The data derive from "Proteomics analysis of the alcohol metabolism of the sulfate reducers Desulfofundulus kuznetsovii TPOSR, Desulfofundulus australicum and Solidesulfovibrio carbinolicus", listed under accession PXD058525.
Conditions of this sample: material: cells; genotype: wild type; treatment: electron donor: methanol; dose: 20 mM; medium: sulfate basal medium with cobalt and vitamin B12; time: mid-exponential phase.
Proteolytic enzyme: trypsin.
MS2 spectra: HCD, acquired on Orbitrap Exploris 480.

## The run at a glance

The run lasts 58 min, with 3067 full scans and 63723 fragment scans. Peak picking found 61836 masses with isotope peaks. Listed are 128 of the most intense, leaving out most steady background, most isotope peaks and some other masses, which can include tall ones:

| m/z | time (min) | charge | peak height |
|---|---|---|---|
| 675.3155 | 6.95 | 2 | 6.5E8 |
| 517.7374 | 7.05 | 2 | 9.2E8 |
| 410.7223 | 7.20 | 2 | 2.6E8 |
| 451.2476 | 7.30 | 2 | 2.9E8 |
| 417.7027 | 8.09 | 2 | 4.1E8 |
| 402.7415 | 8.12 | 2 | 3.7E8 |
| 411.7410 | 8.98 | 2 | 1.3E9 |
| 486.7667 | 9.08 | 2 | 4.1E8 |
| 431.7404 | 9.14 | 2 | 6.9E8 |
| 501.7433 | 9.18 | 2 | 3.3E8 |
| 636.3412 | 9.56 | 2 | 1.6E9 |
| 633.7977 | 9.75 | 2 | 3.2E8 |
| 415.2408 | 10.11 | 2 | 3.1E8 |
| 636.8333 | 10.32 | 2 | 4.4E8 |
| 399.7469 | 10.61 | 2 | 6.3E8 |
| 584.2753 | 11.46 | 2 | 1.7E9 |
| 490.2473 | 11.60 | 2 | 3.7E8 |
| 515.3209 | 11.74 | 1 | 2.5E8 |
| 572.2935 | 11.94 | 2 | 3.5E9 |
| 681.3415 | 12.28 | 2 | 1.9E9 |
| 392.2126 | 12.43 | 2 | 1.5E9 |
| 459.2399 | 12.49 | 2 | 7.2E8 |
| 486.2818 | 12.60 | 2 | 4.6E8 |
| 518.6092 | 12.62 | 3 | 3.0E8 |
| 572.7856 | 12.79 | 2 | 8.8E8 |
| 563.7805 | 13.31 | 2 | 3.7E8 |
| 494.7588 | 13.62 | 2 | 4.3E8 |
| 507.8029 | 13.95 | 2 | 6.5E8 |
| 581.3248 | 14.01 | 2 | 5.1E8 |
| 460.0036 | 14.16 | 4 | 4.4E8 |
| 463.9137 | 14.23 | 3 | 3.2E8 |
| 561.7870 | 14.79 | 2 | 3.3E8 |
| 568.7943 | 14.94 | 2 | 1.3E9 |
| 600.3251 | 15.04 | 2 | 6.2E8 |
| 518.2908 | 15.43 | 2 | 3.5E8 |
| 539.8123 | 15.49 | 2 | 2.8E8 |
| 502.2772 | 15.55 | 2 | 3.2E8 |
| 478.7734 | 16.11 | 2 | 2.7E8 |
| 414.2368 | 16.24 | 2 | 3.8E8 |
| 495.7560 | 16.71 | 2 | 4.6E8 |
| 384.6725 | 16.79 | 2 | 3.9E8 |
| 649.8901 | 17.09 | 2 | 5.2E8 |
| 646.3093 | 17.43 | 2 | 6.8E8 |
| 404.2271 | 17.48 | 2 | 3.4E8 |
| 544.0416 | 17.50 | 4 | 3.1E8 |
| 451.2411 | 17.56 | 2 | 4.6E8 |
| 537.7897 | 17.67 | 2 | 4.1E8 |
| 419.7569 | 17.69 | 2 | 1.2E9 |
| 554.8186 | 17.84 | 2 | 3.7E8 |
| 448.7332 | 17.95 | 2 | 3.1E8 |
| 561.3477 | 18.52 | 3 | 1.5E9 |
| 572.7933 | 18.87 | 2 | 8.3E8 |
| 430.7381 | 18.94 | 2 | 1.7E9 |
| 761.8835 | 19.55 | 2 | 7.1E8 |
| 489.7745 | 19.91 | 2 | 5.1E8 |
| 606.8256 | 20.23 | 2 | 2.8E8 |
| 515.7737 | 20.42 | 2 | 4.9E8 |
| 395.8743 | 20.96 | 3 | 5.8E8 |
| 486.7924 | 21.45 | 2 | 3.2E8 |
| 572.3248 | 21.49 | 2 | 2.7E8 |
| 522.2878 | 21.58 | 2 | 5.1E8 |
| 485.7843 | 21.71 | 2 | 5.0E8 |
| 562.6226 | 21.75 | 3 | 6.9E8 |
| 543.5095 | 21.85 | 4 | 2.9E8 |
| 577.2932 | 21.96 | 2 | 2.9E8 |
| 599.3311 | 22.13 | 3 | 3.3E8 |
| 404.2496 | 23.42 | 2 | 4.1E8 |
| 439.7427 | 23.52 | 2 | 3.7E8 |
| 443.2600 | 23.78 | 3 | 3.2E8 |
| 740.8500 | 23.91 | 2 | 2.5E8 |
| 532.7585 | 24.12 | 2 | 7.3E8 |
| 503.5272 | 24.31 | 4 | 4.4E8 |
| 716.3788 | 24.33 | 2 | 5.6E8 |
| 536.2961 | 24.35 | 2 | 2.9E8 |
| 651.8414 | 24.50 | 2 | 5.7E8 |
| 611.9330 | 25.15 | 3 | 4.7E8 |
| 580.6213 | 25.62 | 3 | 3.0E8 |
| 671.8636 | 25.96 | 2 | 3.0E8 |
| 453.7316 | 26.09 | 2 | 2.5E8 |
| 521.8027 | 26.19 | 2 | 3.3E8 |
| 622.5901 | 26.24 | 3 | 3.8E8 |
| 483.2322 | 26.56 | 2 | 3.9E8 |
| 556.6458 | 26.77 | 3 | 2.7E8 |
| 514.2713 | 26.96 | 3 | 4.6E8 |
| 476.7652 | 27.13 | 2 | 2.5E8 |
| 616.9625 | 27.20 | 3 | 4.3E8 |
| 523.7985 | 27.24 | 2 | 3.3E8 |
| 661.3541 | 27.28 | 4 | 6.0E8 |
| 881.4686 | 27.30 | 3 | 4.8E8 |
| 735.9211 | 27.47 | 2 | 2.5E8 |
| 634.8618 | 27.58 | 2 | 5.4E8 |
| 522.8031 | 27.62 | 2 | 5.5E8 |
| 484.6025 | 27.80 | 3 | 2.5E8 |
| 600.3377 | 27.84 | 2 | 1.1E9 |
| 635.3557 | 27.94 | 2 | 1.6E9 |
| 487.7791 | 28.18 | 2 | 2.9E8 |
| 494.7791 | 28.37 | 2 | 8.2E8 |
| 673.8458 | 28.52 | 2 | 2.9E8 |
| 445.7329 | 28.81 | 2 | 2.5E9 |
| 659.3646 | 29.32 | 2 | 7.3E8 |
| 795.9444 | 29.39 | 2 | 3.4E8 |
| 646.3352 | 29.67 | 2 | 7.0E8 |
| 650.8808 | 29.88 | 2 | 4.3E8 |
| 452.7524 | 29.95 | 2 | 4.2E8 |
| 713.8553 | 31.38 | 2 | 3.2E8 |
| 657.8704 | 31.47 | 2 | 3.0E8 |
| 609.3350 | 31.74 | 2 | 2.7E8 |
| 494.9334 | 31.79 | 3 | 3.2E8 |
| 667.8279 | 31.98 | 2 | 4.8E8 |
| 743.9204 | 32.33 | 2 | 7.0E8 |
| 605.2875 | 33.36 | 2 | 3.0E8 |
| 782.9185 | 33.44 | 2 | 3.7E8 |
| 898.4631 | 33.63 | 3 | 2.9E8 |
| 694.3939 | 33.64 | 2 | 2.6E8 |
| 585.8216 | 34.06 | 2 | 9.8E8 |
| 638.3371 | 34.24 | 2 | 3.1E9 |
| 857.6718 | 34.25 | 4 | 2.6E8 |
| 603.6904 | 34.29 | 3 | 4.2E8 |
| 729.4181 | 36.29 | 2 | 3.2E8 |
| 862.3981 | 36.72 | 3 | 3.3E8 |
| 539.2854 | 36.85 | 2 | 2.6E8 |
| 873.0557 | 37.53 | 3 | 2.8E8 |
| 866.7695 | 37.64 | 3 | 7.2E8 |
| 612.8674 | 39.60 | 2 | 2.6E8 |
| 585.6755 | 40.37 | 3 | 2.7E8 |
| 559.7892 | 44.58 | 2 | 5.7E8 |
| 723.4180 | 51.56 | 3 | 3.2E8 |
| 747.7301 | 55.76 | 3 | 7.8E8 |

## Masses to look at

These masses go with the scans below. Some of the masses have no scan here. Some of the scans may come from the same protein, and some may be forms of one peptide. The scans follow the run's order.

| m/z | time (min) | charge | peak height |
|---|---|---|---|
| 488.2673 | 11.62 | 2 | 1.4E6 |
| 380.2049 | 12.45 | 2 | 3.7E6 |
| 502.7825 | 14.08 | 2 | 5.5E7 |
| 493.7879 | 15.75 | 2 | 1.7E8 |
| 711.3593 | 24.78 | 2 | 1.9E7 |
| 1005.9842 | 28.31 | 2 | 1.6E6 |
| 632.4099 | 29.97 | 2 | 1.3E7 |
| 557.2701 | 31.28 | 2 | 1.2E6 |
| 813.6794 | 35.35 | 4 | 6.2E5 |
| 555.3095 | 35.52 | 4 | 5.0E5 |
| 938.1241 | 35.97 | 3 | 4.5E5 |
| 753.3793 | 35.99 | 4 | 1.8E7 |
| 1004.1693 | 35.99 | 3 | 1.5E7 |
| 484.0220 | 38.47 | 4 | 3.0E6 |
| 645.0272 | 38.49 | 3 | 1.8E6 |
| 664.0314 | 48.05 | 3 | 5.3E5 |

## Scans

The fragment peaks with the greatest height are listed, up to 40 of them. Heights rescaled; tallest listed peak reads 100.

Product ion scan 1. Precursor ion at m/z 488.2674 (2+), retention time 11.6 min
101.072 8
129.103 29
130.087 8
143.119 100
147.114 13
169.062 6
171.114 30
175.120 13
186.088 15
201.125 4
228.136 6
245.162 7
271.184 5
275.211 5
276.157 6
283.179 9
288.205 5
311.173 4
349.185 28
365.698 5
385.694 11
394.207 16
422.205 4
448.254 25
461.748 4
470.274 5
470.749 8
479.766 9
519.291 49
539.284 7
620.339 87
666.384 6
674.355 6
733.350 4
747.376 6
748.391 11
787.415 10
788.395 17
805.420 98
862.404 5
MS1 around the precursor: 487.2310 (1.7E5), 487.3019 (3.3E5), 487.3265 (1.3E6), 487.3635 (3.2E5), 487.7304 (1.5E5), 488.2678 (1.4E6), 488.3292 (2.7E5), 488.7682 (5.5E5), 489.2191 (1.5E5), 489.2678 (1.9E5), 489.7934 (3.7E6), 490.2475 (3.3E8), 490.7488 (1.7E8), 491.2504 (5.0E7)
Marked peaks: 101.072: Q immonium, 143.119: a2, 171.114: b2, 175.120: y1, 186.088: internal-GQ, 228.136: b3, 349.185: y3, 365.698: y7-H2O 2+, 394.207: y8-H2O 2+, 448.254: y4, 519.291: y5, 620.339: y6, 748.391: y7, 787.415: y8-H2O, 788.395: y8-NH3, 805.420: y8
ID: GIGQTAVSSR 99%
Protein: DNA-directed RNA polymerase subunit beta' (rpoC, A0A4P6HIE3, Solidesulfovibrio carbinolicus)

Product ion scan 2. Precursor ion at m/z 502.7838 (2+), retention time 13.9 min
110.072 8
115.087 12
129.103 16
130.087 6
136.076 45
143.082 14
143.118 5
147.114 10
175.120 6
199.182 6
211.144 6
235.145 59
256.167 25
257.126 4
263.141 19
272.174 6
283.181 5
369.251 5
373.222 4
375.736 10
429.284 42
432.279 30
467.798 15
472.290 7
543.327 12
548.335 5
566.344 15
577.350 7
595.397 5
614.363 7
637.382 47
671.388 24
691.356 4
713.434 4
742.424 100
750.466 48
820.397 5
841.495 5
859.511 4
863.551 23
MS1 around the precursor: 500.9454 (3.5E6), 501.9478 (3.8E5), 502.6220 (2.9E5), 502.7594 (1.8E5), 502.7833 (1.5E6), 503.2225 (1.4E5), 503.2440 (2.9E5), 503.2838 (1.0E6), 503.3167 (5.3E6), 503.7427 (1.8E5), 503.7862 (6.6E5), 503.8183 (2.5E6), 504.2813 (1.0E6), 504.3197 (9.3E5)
Marked peaks: 115.087: internal-AA-CO, 136.076: Y immonium, 143.082: internal-AA, 175.120: y1, 235.145: a2, 263.141: b2, 272.174: y2, 373.222: y3, 472.290: y4, 543.327: y5, 614.363: y6, 671.388: y7, 742.424: y8, 841.495: y9
ID: YVAGAAVTPR 99%
Protein: Carbonic anhydrase (C3Y92_10155, A0A4P6I1C1, Solidesulfovibrio carbinolicus)

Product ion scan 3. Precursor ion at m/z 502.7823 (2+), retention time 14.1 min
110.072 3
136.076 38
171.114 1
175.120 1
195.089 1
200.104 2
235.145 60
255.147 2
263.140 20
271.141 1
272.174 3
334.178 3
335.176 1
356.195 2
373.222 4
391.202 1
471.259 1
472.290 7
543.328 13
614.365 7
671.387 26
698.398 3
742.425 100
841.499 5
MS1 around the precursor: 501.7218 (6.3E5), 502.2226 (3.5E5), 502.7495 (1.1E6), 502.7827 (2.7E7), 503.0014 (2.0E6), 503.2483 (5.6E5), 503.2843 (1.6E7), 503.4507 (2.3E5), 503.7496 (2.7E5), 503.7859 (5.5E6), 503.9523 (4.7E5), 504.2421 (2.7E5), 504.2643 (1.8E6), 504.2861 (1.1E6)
The same precursor as scan 2 and at about the same time. Recurring here: that scan's y2, y3, y4, y5, y6, y7, y8 and y9.
Marked peaks: 136.076: Y immonium, 171.114: internal-VA, 175.120: y1, 200.104: internal-AGA, 235.145: a2, 255.147: y2-NH3, 263.140: b2, 271.141: internal-AGAA, 272.174: y2, 334.178: b3, 356.195: y3-NH3, 373.222: y3, 391.202: b4, 472.290: y4, 543.328: y5, 614.365: y6, 671.387: y7, 742.425: y8, 841.499: y9
ID: YVAGAAVTPR 99%
Protein: Carbonic anhydrase (C3Y92_10155, A0A4P6I1C1, Solidesulfovibrio carbinolicus)

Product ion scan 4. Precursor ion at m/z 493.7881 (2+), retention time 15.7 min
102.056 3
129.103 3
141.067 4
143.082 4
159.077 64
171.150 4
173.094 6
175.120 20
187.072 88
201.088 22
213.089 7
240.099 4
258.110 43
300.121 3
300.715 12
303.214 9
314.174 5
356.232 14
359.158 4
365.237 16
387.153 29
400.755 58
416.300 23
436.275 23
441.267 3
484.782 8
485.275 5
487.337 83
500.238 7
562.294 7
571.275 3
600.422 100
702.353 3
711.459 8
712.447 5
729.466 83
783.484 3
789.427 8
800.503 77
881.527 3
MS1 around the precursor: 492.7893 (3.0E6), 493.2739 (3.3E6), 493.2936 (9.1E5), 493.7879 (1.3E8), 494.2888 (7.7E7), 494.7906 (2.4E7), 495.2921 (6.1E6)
Marked peaks: 102.056: E immonium, 129.103: y1-H2O, 159.077: a2, 173.094: internal-AE-CO, 187.072: b2, 201.088: internal-AE, 240.099: b3-H2O, 258.110: b3, 300.715: y5 2+, 314.174: internal-AEL, 356.232: y6-H2O 2+, 359.158: a4, 365.237: y6 2+, 387.153: b4, 400.755: y7 2+, 416.300: y3, 484.782: parent-H2O 2+, 485.275: parent-NH3 2+, 487.337: y4, 500.238: b5, 571.275: b6, 600.422: y5, 711.459: y6-H2O, 729.466: y6, 783.484: y7-NH3, 800.503: y7
ID: ADAELARLK 75%

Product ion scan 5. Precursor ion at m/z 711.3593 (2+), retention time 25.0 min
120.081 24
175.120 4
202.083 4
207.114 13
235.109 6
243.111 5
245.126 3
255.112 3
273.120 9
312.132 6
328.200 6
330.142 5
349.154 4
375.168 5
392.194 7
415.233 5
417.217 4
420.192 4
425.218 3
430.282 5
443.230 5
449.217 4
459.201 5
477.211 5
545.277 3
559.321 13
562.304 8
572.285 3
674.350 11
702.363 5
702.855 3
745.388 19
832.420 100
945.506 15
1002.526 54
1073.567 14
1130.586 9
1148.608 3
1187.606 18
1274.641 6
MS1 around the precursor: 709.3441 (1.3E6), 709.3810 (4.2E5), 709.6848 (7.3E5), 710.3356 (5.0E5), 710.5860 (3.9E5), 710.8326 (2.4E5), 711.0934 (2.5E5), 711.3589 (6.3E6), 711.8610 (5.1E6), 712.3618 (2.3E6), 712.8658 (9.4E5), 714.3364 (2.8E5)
Marked peaks: 120.081: F immonium, 175.120: y1, 202.083: internal-SGG, 207.114: a2, 235.109: b2, 243.111: internal-GGAG, 273.120: internal-SGGA, 349.154: b4, 392.194: a5, 420.192: b5, 430.282: y4, 449.217: a6, 459.201: b6-H2O, 477.211: b6, 559.321: y5, 572.285: b7-H2O, 674.350: y6, 745.388: y7, 832.420: y8, 945.506: y9, 1002.526: y10, 1073.567: y11, 1130.586: y12, 1187.606: y13, 1274.641: y14
ID: FSGGAGISADEALAR 99%
Protein: Carbonic anhydrase (C3Y92_10155, A0A4P6I1C1, Solidesulfovibrio carbinolicus)

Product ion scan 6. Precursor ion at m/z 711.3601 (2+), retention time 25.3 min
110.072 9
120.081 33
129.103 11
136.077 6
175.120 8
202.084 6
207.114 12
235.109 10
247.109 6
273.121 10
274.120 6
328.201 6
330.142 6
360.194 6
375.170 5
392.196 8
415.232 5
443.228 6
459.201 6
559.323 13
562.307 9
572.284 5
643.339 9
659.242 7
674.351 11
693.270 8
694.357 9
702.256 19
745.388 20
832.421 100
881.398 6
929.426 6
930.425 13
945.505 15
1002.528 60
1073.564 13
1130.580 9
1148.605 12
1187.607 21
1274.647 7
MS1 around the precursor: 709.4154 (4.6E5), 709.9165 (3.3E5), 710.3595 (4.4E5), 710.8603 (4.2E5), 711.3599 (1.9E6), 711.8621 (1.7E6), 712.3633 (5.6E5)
The same precursor as scan 5 and at about the same time. Shared peaks include that scan's y7, y8, y9, y10, y11, y12, y13 and y14.
Marked peaks: 120.081: F immonium, 175.120: y1, 202.084: internal-SGG, 207.114: a2, 235.109: b2, 273.121: internal-SGGA, 274.120: b3-H2O, 459.201: b6-H2O, 559.323: y5, 572.284: b7-H2O, 674.351: y6, 745.388: y7, 832.421: y8, 945.505: y9, 1002.528: y10, 1073.564: y11, 1130.580: y12, 1187.607: y13, 1274.647: y14
ID: FSGGAGISADEALAR 99%
Protein: Carbonic anhydrase (C3Y92_10155, A0A4P6I1C1, Solidesulfovibrio carbinolicus)

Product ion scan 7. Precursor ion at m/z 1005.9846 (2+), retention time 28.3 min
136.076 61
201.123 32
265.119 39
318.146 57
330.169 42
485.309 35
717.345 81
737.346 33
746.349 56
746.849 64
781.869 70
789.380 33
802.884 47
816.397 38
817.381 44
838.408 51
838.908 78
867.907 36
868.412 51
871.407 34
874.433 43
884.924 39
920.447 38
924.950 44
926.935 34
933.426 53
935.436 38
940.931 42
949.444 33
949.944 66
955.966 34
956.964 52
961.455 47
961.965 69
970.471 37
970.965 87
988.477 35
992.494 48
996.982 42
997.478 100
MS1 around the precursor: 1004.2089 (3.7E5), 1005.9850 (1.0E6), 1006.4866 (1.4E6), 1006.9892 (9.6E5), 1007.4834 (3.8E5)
Marked peaks: nothing assigned
ID: unassigned

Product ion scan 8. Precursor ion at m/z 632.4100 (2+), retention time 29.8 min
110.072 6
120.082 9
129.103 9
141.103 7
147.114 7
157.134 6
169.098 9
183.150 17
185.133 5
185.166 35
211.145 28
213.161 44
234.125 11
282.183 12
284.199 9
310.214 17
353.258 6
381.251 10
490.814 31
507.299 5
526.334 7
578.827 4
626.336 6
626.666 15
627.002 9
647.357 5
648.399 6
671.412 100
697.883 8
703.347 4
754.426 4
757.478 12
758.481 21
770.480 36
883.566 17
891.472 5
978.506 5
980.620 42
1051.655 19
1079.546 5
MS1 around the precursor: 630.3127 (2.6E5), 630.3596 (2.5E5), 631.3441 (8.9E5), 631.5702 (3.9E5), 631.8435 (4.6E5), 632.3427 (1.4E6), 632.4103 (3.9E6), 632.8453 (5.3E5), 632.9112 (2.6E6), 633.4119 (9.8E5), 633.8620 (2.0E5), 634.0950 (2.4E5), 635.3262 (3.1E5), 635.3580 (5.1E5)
Marked peaks: 129.103: y1-H2O, 141.103: internal-AP-CO, 147.114: y1, 169.098: internal-AP, 183.150: internal-PI-CO, 185.166: a2, 211.145: internal-PI, 213.161: b2, 282.183: internal-API, 284.199: b3, 310.214: internal-PIV, 353.258: a4, 381.251: b4, 490.814: y10 2+, 526.334: y11 2+, 671.412: y7, 770.480: y8, 883.566: y9, 980.620: y10, 1051.655: y11
ID: LVAPIVPAVASVK 99%
Protein: Carbonic anhydrase (C3Y92_10155, A0A4P6I1C1, Solidesulfovibrio carbinolicus)

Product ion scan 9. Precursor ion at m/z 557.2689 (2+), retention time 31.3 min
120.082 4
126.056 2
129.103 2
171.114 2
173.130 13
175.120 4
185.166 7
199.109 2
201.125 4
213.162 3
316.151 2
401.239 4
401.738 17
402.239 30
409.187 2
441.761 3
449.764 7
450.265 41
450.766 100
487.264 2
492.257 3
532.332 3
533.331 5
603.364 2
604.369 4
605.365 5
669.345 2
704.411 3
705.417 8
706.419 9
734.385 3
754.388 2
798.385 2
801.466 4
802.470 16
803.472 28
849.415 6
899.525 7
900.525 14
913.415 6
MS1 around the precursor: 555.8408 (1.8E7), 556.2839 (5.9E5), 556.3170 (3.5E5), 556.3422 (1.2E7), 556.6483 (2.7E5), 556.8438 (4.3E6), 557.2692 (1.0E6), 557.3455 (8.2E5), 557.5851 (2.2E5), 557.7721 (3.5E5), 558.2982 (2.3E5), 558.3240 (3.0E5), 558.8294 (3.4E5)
Marked peaks: 120.082: F immonium, 173.130: a2, 175.120: y1, 201.125: b2, 316.151: b3, 409.187: y3, 492.257: y4-CH4SO, 669.345: y5, 734.385: y6-CH4SO, 798.385: y6, 849.415: y7-CH4SO, 913.415: y7
ID: SLDELFSM[Oxidation]R 90%
Protein: DNA-directed RNA polymerase subunit beta' (rpoC, A0A4P6HIE3, Solidesulfovibrio carbinolicus)
Probably co-isolated: LVPPTAPFLR (2+), giving 213.162: b2, 532.332: y4, 603.364: y5, 704.411: y6, 801.466: y7

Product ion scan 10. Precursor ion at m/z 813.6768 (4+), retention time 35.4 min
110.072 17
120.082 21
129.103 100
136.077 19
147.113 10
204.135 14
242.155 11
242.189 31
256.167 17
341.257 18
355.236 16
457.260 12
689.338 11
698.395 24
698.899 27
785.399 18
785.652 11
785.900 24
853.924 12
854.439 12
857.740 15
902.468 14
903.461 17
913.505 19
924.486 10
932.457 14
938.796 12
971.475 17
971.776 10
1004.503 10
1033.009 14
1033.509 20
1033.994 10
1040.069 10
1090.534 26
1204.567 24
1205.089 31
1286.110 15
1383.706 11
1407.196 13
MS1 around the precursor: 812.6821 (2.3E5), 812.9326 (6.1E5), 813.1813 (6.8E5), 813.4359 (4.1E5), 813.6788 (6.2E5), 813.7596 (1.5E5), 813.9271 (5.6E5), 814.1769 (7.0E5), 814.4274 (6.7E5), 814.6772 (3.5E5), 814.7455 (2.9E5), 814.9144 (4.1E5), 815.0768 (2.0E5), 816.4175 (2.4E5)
Marked peaks: 110.072: H immonium, 120.082: F immonium, 129.103: y1-H2O, 136.077: Y immonium, 147.113: y1, 204.135: y2, 242.189: b2, 256.167: internal-VVG, 341.257: b3, 457.260: y9 2+, 785.399: y14 2+, 785.900: y14 2+ isotope, 853.924: y15 2+, 857.740: y23 3+, 903.461: y16 2+, 913.505: y9, 1033.009: y19 2+, 1033.509: y19 2+ isotope, 1204.567: y22 2+, 1286.110: y23 2+, 1383.706: y13
ID: IKVVGALYDIDSGDVHWFGEHPSNANLIGK 90%
Protein: Carbonic anhydrase (C3Y92_10155, A0A4P6I1C1, Solidesulfovibrio carbinolicus)

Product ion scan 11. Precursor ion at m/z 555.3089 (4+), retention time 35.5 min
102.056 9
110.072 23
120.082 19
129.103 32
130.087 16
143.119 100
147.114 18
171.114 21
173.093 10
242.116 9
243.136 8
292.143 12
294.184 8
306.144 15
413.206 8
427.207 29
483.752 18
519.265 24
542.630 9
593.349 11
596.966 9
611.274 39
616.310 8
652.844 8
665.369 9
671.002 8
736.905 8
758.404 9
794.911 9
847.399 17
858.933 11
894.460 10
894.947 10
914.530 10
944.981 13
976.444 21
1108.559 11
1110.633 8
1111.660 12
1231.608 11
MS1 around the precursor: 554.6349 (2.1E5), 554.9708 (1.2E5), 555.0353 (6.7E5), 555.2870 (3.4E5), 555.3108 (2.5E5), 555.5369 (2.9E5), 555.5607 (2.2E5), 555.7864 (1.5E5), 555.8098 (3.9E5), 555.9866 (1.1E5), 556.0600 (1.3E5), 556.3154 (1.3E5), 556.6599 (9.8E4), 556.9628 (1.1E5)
Marked peaks: 102.056: a1, 110.072: H immonium, 120.082: F immonium, 129.103: y1-H2O, 130.087: y1-NH3, 143.119: internal-VA-CO, 147.114: y1, 171.114: internal-VA, 243.136: internal-IE, 306.144: b5 2+, 427.207: b7 2+, 483.752: b8 2+, 519.265: b9 2+, 542.630: b15 3+, 593.349: y4, 611.274: b5, 652.844: b12 2+, 914.530: y7, 1108.559: b10, 1110.633: y9
ID: ERMGHIELAAPVAHIWFLK 90%
Protein: DNA-directed RNA polymerase subunit beta' (rpoC, A0A4P6HIE3, Solidesulfovibrio carbinolicus)

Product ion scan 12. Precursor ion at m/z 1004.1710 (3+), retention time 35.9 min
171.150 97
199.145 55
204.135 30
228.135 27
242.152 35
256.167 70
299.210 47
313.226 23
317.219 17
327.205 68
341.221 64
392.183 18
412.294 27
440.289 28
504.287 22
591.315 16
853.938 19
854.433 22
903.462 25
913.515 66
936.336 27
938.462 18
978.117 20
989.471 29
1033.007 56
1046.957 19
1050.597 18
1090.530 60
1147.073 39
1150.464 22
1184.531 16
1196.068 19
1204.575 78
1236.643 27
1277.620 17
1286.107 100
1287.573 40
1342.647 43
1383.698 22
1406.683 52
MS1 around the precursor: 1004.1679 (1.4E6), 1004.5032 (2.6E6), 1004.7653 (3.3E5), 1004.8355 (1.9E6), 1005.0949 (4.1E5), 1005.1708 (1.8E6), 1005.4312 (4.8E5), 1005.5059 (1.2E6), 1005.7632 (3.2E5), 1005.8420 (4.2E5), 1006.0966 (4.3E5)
Relative to scan 10, the neutral mass is about 241.19 Da lighter. The peaks in common include that scan's y2, y9, y13, y15 2+, y16 2+, y19 2+, y22 2+ and y23 2+.
Marked peaks: 171.150: a2, 199.145: b2, 204.135: y2, 228.135: internal-NL, 242.152: internal-GAL, 256.167: b3, 299.210: y3-H2O, 317.219: y3, 327.205: b4, 341.221: internal-NLI, 392.183: internal-LYD, 412.294: y4-H2O, 440.289: b5, 853.938: y15 2+, 854.433: y15 2+ isotope, 903.462: y16 2+, 913.515: y9, 1033.007: y19 2+, 1147.073: y21 2+, 1196.068: y22-NH3 2+, 1204.575: y22 2+, 1236.643: y12, 1286.107: y23 2+, 1342.647: y24 2+, 1383.698: y13, 1406.683: y26 2+
ID: VVGALYDIDSGDVHWFGEHPSNANLIGK 99%
Protein: Carbonic anhydrase (C3Y92_10155, A0A4P6I1C1, Solidesulfovibrio carbinolicus)

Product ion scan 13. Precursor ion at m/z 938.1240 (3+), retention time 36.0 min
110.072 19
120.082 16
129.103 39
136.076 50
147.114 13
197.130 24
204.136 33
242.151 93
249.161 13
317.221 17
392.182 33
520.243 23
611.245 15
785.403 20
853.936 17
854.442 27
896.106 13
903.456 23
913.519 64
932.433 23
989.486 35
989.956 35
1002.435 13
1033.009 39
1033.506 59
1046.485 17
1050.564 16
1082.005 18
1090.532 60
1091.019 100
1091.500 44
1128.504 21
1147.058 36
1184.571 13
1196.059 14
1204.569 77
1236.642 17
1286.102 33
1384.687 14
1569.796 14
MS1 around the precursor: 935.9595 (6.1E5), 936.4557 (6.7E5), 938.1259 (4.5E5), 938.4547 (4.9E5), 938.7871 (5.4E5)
Against scan 12, the neutral mass is about 198.14 Da lighter. The two peak together, so the shorter may have broken off the longer in the ion source. Shared peaks include scan 12's y9, y12, y15 2+, y16 2+, y19 2+, y21 2+, y22 2+ and y23 2+. Moved by the same mass: scan 12's b5 to 242.151 (b3 here).
Marked peaks: 110.072: H immonium, 120.082: F immonium, 129.103: y1-H2O, 136.076: Y immonium, 147.114: y1, 204.136: y2, 242.151: b3, 317.221: y3, 392.182: internal-LYD, 520.243: b5, 785.403: y14 2+, 853.936: y15 2+, 854.442: y15 2+ isotope, 903.456: y16 2+, 913.519: y9, 932.433: parent-NH3 3+, 989.486: y18 2+, 989.956: b18-H2O 2+, 1033.009: y19 2+, 1033.506: y19 2+ isotope, 1050.564: y10, 1082.005: y20-NH3 2+, 1090.532: y20 2+, 1147.058: y21 2+, 1196.059: y22-NH3 2+, 1204.569: y22 2+, 1236.642: y12, 1286.102: y23 2+, 1569.796: y14
ID: GALYDIDSGDVHWFGEHPSNANLIGK 99%
Protein: Carbonic anhydrase (C3Y92_10155, A0A4P6I1C1, Solidesulfovibrio carbinolicus)

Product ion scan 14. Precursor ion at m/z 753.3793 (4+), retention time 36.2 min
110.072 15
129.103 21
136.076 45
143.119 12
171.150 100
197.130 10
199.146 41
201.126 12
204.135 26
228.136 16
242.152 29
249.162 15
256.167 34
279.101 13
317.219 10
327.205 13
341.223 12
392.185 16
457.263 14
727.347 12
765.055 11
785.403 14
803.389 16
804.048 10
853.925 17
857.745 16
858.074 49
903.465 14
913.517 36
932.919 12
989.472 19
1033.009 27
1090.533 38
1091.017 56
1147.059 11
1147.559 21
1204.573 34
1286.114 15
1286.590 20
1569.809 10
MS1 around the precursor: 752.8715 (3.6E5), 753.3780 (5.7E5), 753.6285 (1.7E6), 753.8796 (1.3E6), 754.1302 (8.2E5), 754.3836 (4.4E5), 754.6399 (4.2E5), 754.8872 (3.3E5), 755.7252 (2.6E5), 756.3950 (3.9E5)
The same neutral mass as scan 12, at another charge and at about the same time. Shared peaks include scan 12's y3, y9, y15 2+, y16 2+, y19 2+, y21 2+, y22 2+ and y23 2+.
Marked peaks: 110.072: H immonium, 129.103: y1-H2O, 136.076: Y immonium, 171.150: a2, 199.146: b2, 204.135: y2, 228.136: internal-NL, 242.152: internal-GAL, 256.167: b3, 279.101: internal-YD, 317.219: y3, 327.205: b4, 341.223: internal-NLI, 392.185: internal-LYD, 457.263: y9 2+, 727.347: y20 3+, 765.055: y21 3+, 785.403: y14 2+, 803.389: y22 3+, 853.925: y15 2+, 857.745: y23 3+, 858.074: y23 3+ isotope, 903.465: y16 2+, 913.517: y9, 989.472: y18 2+, 1033.009: y19 2+, 1090.533: b11, 1147.059: y21 2+, 1147.559: y21 2+ isotope, 1204.573: y22 2+, 1286.114: y23 2+, 1569.809: y14
ID: VVGALYDIDSGDVHWFGEHPSNANLIGK 99%
Protein: Carbonic anhydrase (C3Y92_10155, A0A4P6I1C1, Solidesulfovibrio carbinolicus)

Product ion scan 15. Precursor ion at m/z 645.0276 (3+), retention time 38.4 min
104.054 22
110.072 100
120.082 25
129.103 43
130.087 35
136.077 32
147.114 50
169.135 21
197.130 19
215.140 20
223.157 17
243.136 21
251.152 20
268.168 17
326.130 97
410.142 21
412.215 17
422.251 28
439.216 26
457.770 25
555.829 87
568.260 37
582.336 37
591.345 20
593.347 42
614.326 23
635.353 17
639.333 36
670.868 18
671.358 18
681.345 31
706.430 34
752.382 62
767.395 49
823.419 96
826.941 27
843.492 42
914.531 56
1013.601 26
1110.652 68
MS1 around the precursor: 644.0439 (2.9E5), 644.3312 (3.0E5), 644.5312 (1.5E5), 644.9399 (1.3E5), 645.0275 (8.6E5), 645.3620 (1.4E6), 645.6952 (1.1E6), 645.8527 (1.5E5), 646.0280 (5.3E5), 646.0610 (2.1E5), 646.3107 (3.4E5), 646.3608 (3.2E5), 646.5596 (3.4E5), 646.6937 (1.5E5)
Against scan 11, the neutral mass is about 285.15 Da lighter. Recurring here: that scan's y1, y4, y7 and y9. Moved by the same mass: that scan's b5 to 326.130 (b3 here), b10 to 823.419 (b8 here).
Marked peaks: 104.054: M immonium, 110.072: H immonium, 120.082: F immonium, 129.103: y1-H2O, 130.087: y1-NH3, 147.114: y1, 169.135: internal-PV-CO, 197.130: internal-PV, 215.140: internal-IE-CO, 223.157: internal-HI-CO, 243.136: internal-IE, 251.152: internal-HI, 268.168: internal-APV, 326.130: b3, 412.215: b8 2+, 422.251: y6 2+, 439.216: b4, 457.770: y7 2+, 555.829: y9 2+, 568.260: b5, 582.336: y15 3+, 591.345: y10 2+, 593.347: y4, 614.326: b12 2+, 670.868: b13 2+, 681.345: b6, 706.430: y5, 752.382: b7, 823.419: b8, 843.492: y6, 914.531: y7, 1013.601: y8, 1110.652: y9
ID: MGHIELAAPVAHIWFLK 99%
Protein: DNA-directed RNA polymerase subunit beta' (rpoC, A0A4P6HIE3, Solidesulfovibrio carbinolicus)

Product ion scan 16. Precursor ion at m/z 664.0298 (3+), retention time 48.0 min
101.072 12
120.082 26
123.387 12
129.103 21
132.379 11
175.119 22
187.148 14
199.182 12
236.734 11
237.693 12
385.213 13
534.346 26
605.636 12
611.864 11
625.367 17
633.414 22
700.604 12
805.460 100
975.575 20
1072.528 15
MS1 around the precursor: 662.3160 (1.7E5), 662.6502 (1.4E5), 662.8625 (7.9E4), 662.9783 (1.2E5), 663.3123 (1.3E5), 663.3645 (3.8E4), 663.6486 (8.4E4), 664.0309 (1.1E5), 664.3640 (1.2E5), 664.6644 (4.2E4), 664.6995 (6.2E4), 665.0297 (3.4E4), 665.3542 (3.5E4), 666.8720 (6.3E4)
Marked peaks: 101.072: Q immonium, 120.082: F immonium, 175.119: y1, 385.213: internal-IGDV, 534.346: y4, 625.367: b6, 633.414: y5, 805.460: y7, 975.575: y9, 1072.528: b10
ID: VPVETVFDQGIGDVFVIR 90%
Protein: Carbonic anhydrase (C3Y92_10155, A0A4P6I1C1, Solidesulfovibrio carbinolicus)

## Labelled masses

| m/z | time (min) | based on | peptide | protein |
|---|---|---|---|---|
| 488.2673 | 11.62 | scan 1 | GIGQTAVSSR | rpoC |
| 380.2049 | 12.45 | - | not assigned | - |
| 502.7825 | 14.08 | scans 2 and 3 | YVAGAAVTPR | Carbonic anhydrase (A0A4P6I1C1) |
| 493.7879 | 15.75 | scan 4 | ADAELARLK (uncertain) | - |
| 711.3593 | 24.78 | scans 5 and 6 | FSGGAGISADEALAR | Carbonic anhydrase (A0A4P6I1C1) |
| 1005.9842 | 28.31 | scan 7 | not assigned | - |
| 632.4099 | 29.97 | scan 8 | LVAPIVPAVASVK | Carbonic anhydrase (A0A4P6I1C1) |
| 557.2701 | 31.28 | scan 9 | SLDELFSM[Oxidation]R | rpoC |
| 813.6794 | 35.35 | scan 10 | IKVVGALYDIDSGDVHWFGEHPSNANLIGK | Carbonic anhydrase (A0A4P6I1C1) |
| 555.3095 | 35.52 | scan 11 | ERMGHIELAAPVAHIWFLK | rpoC |
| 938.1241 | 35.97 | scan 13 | GALYDIDSGDVHWFGEHPSNANLIGK | Carbonic anhydrase (A0A4P6I1C1) |
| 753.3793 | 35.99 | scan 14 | VVGALYDIDSGDVHWFGEHPSNANLIGK | Carbonic anhydrase (A0A4P6I1C1) |
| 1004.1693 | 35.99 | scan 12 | VVGALYDIDSGDVHWFGEHPSNANLIGK | Carbonic anhydrase (A0A4P6I1C1) |
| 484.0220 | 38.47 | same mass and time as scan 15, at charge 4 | MGHIELAAPVAHIWFLK | rpoC |
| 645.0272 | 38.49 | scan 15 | MGHIELAAPVAHIWFLK | rpoC |
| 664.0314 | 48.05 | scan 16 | VPVETVFDQGIGDVFVIR | Carbonic anhydrase (A0A4P6I1C1) |

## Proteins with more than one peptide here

- Scans 1, 9, 11 and 15: 4 peptides of DNA-directed RNA polymerase subunit beta' (rpoC, A0A4P6HIE3, Solidesulfovibrio carbinolicus). These scans cover residues 2-20 and 105-123 of its 1388 residues.
- Scans 2, 3, 5, 6, 8, 10, 12, 13, 14 and 16: 7 peptides of Carbonic anhydrase (C3Y92_10155, A0A4P6I1C1, Solidesulfovibrio carbinolicus). These scans cover residues 24-38, 46-55, 83-100, 153-165 and 208-237 of its 237 residues.